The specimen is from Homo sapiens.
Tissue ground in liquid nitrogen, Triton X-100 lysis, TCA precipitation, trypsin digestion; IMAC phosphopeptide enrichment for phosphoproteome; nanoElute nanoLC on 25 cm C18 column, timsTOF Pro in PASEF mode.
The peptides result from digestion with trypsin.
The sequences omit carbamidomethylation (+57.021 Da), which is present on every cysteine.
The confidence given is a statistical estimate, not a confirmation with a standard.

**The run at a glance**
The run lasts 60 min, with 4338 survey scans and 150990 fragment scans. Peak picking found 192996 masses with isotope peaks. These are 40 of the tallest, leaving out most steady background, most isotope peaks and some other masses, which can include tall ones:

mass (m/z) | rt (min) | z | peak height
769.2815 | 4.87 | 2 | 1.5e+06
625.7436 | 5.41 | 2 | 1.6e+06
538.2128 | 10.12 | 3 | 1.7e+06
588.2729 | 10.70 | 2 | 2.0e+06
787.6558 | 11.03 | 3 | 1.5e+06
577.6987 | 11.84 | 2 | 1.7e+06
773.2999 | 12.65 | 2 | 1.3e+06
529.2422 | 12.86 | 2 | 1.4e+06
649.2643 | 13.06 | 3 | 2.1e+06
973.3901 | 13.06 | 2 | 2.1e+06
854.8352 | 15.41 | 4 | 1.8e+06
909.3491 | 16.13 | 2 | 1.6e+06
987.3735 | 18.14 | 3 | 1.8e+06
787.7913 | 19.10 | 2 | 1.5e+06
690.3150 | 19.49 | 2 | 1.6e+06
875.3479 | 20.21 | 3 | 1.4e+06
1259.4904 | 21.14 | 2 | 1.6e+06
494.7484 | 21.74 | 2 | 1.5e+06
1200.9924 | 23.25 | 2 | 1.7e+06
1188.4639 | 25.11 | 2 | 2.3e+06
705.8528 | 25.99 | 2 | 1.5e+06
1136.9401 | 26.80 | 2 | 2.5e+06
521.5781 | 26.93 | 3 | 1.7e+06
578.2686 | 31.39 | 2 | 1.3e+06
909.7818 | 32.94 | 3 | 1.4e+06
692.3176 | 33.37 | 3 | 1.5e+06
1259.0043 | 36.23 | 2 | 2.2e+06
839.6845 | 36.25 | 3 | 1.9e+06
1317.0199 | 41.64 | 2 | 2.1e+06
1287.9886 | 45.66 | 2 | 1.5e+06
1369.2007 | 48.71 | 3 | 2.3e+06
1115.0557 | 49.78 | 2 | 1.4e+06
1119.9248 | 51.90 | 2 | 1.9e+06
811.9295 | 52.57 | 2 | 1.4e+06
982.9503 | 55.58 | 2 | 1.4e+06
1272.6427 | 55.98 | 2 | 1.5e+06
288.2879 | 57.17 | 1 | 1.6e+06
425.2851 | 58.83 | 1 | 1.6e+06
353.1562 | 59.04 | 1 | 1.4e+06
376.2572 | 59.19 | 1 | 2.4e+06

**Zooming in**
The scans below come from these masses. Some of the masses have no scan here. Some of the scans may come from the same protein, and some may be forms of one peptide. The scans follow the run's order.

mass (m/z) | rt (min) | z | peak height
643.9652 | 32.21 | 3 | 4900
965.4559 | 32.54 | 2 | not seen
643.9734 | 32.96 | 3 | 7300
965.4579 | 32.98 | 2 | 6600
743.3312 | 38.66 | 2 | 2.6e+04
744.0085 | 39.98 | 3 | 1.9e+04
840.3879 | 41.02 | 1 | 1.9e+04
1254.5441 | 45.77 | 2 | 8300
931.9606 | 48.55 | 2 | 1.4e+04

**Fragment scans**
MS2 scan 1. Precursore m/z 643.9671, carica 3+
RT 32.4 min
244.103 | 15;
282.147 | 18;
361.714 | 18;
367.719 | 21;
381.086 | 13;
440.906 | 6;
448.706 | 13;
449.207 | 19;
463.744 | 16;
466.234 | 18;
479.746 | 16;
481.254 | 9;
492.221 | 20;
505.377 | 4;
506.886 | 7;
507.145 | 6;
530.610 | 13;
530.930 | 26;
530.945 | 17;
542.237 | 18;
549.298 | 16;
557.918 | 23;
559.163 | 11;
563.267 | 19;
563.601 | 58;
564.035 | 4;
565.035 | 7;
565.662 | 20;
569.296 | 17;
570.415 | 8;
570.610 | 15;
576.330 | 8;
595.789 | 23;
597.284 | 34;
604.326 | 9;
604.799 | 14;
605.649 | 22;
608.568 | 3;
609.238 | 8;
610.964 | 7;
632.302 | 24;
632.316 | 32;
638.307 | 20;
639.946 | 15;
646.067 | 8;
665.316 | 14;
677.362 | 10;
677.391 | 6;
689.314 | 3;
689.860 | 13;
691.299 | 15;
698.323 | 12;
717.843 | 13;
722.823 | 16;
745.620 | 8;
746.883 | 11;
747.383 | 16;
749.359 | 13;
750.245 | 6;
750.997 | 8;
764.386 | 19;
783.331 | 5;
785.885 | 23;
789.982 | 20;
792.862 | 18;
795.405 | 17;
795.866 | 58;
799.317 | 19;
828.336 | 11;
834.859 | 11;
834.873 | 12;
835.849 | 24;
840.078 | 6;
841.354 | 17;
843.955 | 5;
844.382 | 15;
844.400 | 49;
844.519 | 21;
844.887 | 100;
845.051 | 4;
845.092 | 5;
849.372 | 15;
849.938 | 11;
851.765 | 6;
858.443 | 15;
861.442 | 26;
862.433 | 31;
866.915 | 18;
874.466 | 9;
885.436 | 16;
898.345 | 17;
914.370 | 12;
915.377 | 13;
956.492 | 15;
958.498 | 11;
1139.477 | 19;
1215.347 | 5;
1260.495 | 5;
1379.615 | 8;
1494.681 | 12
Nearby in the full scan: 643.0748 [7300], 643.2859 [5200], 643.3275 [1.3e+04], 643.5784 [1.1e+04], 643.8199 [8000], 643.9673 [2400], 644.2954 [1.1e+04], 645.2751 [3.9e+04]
Call: ELPPRPDS(ph)PPSAGPAAYK
Posterior probability: 0.90
Not ruled out: none
Source protein: Hypermethylated in cancer 1 protein (HIC1, Q14526)
Fragment ions: 479.75: y10^2+; 549.30: y5; 563.27: y16^3+; 638.31: precursor-NH3^3+; 677.36: y7; 691.30: b13^2+; 746.88: y15-H3PO4^2+; 747.38: y15-H3PO4^2+ 13C; 764.39: y8; 795.41: y16-H3PO4^2+; 795.87: y15^2+; 844.40: y16^2+; 861.44: y9; 958.50: y10

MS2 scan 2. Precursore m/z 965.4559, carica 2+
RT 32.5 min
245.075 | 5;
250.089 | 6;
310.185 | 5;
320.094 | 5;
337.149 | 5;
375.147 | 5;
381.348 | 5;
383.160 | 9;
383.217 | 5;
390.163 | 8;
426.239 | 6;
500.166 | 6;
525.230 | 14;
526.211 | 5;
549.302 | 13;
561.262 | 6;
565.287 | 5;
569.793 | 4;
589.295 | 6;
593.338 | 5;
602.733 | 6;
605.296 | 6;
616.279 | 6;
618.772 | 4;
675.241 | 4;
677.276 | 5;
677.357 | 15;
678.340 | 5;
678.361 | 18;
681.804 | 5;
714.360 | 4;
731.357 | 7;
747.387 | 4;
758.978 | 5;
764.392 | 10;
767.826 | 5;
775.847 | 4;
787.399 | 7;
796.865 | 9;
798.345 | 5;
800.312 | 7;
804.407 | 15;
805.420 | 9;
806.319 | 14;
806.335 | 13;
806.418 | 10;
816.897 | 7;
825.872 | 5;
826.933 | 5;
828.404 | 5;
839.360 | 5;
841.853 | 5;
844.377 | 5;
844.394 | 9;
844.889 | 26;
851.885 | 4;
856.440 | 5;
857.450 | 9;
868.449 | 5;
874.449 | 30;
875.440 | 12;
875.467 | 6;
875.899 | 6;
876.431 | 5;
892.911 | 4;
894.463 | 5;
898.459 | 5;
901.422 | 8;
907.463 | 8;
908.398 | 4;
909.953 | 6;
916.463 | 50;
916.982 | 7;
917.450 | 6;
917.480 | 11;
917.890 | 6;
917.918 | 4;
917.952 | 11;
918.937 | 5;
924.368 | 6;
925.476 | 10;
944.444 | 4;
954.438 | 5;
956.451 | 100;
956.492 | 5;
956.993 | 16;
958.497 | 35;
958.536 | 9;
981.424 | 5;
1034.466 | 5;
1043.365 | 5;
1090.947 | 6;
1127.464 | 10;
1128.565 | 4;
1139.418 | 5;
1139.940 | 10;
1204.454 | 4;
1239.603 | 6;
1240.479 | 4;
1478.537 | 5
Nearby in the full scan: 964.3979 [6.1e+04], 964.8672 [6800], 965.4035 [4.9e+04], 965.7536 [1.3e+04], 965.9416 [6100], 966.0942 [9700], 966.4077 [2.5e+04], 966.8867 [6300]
The same neutral mass as scan 1, in a different charge state and at about the same time. Shared peaks include scan 1's y5, y7, y8, y10 and y16^2+.
Call: ELPPRPDS(ph)PPSAGPAAYK
Posterior probability: 0.90
Not ruled out: none
Source protein: Hypermethylated in cancer 1 protein (HIC1, Q14526)
Fragment ions: 549.30: y5; 589.30: y6-NH3; 593.34: b5; 618.77: b11-NH3^2+; 677.36: y7; 764.39: y8; 805.42: b7; 844.39: y16^2+; 916.46: precursor-H3PO4^2+; 956.45: precursor-H2O^2+; 958.50: y10; 1239.60: y13-H3PO4

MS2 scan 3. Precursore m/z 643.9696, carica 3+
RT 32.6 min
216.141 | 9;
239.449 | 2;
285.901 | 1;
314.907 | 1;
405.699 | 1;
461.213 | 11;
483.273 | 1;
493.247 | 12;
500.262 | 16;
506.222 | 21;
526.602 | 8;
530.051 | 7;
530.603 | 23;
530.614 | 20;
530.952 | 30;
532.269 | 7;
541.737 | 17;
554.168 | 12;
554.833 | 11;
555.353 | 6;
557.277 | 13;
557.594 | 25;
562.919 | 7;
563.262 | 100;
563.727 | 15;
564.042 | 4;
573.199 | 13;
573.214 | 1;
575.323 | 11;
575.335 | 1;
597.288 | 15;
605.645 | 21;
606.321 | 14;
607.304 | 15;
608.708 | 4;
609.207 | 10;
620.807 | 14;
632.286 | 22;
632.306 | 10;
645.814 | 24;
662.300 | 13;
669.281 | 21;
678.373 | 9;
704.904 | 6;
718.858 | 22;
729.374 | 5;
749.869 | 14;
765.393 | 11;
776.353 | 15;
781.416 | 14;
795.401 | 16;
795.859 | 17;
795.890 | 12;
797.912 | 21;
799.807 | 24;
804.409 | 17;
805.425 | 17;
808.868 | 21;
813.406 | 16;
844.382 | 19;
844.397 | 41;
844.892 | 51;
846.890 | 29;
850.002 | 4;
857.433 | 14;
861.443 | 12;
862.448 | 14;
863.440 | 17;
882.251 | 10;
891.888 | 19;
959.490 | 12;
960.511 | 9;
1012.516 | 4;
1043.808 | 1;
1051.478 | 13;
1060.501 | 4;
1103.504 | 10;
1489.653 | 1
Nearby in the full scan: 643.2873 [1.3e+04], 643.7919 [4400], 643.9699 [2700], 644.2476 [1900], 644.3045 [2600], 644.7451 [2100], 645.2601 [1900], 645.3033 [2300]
The same precursor as scan 1 and at about the same time. The peaks in common include that scan's y9, y15^2+ and y16^2+.
Call: ELPPRPDS(ph)PPSAGPAAYK
Posterior probability: 0.90
Not ruled out: none
Source protein: Hypermethylated in cancer 1 protein (HIC1, Q14526)
Fragment ions: 532.27: y5-NH3; 563.26: y11^2+; 575.34: b5-H2O; 606.32: y6; 669.28: y13^2+; 795.40: y16-H3PO4^2+; 795.86: y15^2+; 805.43: b7; 844.40: y16^2+; 844.89: y16^2+ 13C; 861.44: y9; 862.45: y9 13C; 1051.48: b9-H2O

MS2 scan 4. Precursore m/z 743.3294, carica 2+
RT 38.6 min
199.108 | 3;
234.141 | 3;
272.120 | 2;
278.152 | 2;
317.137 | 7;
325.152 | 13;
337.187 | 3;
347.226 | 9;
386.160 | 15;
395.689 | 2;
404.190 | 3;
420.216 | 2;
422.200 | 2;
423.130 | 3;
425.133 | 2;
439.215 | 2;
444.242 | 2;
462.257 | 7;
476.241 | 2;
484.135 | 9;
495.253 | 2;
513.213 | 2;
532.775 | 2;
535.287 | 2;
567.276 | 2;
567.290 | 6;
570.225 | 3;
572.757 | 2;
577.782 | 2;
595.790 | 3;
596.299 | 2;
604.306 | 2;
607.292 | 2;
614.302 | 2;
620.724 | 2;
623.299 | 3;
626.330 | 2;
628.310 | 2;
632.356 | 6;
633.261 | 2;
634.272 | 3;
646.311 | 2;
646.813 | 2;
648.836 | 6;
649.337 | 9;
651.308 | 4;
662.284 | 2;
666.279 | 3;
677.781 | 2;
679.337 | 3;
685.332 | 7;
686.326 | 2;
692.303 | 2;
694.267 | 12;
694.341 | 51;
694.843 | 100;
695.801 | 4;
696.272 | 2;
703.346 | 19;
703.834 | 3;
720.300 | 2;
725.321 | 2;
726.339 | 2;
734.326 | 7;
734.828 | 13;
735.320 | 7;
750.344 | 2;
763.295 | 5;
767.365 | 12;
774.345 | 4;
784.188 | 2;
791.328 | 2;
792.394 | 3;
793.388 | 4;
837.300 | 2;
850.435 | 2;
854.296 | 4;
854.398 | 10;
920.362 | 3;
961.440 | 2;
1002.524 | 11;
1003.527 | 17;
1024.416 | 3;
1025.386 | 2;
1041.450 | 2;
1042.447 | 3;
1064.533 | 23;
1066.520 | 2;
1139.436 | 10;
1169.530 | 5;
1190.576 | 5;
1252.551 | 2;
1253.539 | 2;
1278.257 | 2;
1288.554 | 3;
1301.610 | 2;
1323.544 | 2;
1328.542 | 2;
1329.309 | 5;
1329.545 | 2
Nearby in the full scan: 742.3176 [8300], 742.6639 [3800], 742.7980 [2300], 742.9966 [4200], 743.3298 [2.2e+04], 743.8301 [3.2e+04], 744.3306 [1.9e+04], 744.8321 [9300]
Call: RCS(ph)PLCGLDLSK
Posterior probability: 0.99
Not ruled out: none
Source protein: Hypermethylated in cancer 1 protein (HIC1, Q14526)
Fragment ions: 234.14: y2; 317.14: b2; 347.23: y3; 386.16: b3-H3PO4; 444.24: y4-H2O; 462.26: y4; 484.14: b3; 570.23: b9^2+; 577.78: b10-H3PO4^2+; 596.30: b5-H3PO4; 632.36: y6; 666.28: a5; 694.27: b5; 694.34: precursor-H3PO4^2+; 734.33: precursor-H2O^2+; 734.83: precursor-NH3^2+; 792.39: y7; 854.30: b6; 1002.52: y9; 1024.42: b8; 1041.45: b9-H3PO4; 1042.45: b9-H3PO4 13C; 1139.44: b9; 1169.53: y10; 1329.55: y11

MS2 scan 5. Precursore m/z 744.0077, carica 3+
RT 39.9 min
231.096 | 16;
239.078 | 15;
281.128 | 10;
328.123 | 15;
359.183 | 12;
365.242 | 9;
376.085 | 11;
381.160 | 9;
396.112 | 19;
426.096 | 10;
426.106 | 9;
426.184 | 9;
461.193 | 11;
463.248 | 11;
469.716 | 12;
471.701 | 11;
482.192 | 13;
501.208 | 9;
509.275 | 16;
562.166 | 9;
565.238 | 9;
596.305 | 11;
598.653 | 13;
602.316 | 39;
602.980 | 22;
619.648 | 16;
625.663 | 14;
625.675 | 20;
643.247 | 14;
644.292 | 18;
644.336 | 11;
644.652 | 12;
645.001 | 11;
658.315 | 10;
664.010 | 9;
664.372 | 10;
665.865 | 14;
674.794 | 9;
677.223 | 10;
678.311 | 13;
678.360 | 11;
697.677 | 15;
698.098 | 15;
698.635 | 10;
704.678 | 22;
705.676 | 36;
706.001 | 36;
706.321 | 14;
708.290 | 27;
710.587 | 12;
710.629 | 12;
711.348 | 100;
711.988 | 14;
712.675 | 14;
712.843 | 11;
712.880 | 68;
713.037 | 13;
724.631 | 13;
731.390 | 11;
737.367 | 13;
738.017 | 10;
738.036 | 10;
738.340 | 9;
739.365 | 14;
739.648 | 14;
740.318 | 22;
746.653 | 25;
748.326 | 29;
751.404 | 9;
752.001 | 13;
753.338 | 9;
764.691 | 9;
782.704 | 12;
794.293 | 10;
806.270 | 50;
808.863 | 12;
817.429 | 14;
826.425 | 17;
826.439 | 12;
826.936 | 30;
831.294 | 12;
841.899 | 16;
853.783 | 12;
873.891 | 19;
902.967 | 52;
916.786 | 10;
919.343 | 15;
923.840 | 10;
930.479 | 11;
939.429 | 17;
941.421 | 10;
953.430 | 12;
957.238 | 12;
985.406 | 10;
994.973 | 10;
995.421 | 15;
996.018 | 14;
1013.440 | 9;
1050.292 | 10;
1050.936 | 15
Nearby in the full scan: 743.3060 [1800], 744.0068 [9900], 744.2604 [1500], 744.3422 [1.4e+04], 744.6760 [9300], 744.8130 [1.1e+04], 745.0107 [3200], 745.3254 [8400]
Call: GGSGS(ph)PGPEPPGRPDGPSLLYR
Posterior probability: 0.75
Not ruled out: GGS(ph)GSPGPEPPGRPDGPSLLYR (confidence 0.15)
Source protein: Hypermethylated in cancer 1 protein (HIC1, Q14526)
Fragment ions (first sequence): 328.12: b5-H3PO4; 426.11: b5; 482.19: b7-H3PO4; 509.28: y9^2+; 562.17: b7-H2O; 664.37: y12^2+; 677.22: b8; 706.00: y20^3+; 708.29: b9-H3PO4; 711.35: precursor-H3PO4^3+; 712.88: y13^2+; 738.02: precursor-H2O^3+; 738.34: precursor-NH3^3+; 806.27: b9; 817.43: y15-NH3^2+; 902.97: y17^2+

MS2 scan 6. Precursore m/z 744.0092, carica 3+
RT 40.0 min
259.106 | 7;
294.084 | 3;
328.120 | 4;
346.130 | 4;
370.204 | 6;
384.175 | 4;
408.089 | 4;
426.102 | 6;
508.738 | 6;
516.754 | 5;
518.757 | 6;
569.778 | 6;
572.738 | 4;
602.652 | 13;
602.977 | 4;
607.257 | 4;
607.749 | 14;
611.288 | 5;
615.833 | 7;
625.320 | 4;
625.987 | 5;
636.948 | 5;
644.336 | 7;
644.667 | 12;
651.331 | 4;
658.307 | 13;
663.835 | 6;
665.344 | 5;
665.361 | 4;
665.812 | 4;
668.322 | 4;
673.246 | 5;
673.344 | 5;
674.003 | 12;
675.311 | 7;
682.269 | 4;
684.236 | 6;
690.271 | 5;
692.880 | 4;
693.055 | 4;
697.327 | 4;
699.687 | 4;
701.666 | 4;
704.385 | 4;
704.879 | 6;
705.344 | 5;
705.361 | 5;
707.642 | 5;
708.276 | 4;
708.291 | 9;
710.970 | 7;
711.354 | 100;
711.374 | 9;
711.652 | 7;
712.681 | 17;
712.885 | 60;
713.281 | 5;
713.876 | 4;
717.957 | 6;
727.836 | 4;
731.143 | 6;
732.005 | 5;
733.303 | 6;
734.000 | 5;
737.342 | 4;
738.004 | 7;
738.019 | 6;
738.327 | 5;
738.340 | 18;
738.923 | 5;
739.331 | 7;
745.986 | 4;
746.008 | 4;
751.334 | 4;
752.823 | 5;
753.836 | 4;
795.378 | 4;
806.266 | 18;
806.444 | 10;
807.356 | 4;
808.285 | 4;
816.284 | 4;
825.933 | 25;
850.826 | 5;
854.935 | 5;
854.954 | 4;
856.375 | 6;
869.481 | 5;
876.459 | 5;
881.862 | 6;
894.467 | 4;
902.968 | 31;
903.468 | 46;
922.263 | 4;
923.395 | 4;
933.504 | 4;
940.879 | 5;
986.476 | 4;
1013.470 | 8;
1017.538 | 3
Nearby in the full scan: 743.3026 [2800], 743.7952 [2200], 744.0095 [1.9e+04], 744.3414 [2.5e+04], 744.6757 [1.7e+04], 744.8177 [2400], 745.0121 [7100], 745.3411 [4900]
Call: GGSGS(ph)PGPEPPGRPDGPSLLYR
Posterior probability: 0.80
Not ruled out: GGS(ph)GSPGPEPPGRPDGPSLLYR (confidence 0.05)
Source protein: Hypermethylated in cancer 1 protein (HIC1, Q14526)
Fragment ions (first sequence): 259.11: b4; 328.12: b5-H3PO4; 408.09: b5-H2O; 426.10: b5; 607.26: b13^2+; 615.83: y11^2+; 708.29: b9-H3PO4; 711.35: precursor-H3PO4^3+; 712.89: y13^2+; 713.28: b15^2+; 738.00: precursor-H2O^3+; 738.34: precursor-NH3^3+; 806.27: b9; 825.93: y15^2+; 881.86: b19-NH3^2+; 894.47: y17-NH3^2+; 902.97: y17^2+; 903.47: y8-NH3; 986.48: y18^2+; 1017.54: y9

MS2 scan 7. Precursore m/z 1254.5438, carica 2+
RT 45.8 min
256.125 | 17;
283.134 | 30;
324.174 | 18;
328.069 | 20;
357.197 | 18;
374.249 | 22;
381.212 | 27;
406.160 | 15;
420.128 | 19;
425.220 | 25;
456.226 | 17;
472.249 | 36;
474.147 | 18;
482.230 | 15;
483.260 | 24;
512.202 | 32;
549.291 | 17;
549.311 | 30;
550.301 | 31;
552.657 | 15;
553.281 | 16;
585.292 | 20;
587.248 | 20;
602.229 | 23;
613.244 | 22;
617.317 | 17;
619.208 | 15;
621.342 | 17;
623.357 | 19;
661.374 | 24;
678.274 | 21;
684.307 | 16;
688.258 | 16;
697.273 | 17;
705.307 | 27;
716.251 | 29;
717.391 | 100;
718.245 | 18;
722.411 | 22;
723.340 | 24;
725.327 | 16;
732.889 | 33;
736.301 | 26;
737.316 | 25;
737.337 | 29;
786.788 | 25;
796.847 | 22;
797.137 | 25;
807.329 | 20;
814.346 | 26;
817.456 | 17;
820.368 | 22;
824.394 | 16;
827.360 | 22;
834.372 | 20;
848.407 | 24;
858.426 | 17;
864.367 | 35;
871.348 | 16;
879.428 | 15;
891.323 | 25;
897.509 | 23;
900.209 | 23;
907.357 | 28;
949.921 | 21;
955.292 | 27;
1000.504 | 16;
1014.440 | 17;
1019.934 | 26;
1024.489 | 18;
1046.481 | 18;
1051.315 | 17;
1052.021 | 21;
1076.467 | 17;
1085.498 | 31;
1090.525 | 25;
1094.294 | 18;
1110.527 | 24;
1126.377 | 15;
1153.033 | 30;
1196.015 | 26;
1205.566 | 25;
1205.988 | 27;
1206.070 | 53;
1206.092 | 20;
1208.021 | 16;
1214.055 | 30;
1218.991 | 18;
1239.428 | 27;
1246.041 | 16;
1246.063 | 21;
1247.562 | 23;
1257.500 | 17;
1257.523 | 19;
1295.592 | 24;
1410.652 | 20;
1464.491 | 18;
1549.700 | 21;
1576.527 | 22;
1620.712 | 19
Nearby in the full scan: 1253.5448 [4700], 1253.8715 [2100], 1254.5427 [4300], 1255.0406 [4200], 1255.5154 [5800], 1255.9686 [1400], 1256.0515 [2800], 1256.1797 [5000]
Call: no reliable match

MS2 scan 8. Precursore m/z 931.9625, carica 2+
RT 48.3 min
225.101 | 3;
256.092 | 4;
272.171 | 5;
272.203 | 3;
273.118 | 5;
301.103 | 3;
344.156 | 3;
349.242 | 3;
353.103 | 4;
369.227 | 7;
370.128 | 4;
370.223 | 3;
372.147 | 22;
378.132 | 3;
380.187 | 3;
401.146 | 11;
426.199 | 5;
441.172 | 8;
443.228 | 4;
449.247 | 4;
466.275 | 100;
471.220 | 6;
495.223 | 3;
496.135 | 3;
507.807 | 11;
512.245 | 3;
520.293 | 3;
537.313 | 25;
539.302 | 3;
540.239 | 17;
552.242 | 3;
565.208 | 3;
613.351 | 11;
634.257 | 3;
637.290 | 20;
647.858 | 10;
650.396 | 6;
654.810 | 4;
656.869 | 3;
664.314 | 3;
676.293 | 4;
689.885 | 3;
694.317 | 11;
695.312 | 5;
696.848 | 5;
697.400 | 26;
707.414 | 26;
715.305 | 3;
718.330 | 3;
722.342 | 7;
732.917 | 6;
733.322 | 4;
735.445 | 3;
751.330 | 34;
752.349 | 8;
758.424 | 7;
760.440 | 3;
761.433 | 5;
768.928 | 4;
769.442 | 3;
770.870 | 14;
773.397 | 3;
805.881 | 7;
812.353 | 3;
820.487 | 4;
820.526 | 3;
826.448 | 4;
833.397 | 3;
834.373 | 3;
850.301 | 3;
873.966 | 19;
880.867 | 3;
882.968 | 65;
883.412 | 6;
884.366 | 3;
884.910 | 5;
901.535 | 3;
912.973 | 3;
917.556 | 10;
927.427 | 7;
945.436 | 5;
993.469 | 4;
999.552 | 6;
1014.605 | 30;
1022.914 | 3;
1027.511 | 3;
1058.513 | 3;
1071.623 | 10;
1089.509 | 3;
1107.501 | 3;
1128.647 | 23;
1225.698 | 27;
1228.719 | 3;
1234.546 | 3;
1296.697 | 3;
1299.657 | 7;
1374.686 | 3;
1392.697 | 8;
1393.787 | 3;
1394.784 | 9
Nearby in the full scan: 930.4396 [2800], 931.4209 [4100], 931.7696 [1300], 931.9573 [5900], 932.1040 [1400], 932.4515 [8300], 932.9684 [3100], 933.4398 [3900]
Call: GGDAAVS(ph)PGGPPLGLAPPPR
Posterior probability: 0.99
Not ruled out: none
Source protein: Hypermethylated in cancer 1 protein (HIC1, Q14526)
Fragment ions: 272.17: y2; 344.16: a5; 369.23: y3; 372.15: b5; 449.25: y4-NH3; 466.28: y4; 471.22: b6; 507.81: y10^2+; 537.31: y5; 540.24: b7-H3PO4; 613.35: y13^2+; 637.29: b8-H3PO4; 647.86: y14-H3PO4^2+; 650.40: y6; 694.32: b9-H3PO4; 696.85: y14^2+; 697.40: y15-H3PO4^2+; 707.41: y7; 732.92: y16-H3PO4^2+; 751.33: b10-H3PO4; 773.40: y16-NH3^2+; 882.97: precursor-H3PO4^2+; 917.56: y9; 945.44: b12-H3PO4; 1014.61: y10; 1058.51: b13-H3PO4; 1071.62: y11; 1128.65: y12; 1225.70: y13; 1299.66: b16-H3PO4; 1374.69: y14-H2O; 1392.70: y14; 1393.79: y15-H3PO4

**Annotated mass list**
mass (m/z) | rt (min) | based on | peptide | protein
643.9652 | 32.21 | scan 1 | ELPPRPDS(ph)PPSAGPAAYK | HIC1
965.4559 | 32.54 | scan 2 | ELPPRPDS(ph)PPSAGPAAYK | HIC1
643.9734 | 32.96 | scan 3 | ELPPRPDS(ph)PPSAGPAAYK | HIC1
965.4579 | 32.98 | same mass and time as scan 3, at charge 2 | ELPPRPDS(ph)PPSAGPAAYK | HIC1
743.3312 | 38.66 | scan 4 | RCS(ph)PLCGLDLSK | HIC1
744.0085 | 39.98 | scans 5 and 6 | GGSGS(ph)PGPEPPGRPDGPSLLYR (site uncertain) | HIC1
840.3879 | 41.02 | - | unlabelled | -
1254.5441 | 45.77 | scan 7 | unlabelled | -
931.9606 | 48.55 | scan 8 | GGDAAVS(ph)PGGPPLGLAPPPR | HIC1

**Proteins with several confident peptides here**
- Scans 1, 2, 3, 4, 5, 6 and 8: 4 peptides of Hypermethylated in cancer 1 protein (HIC1, Q14526). These scans cover residues 235-246, 263-280, 309-330 and 360-379 of its 733 residues.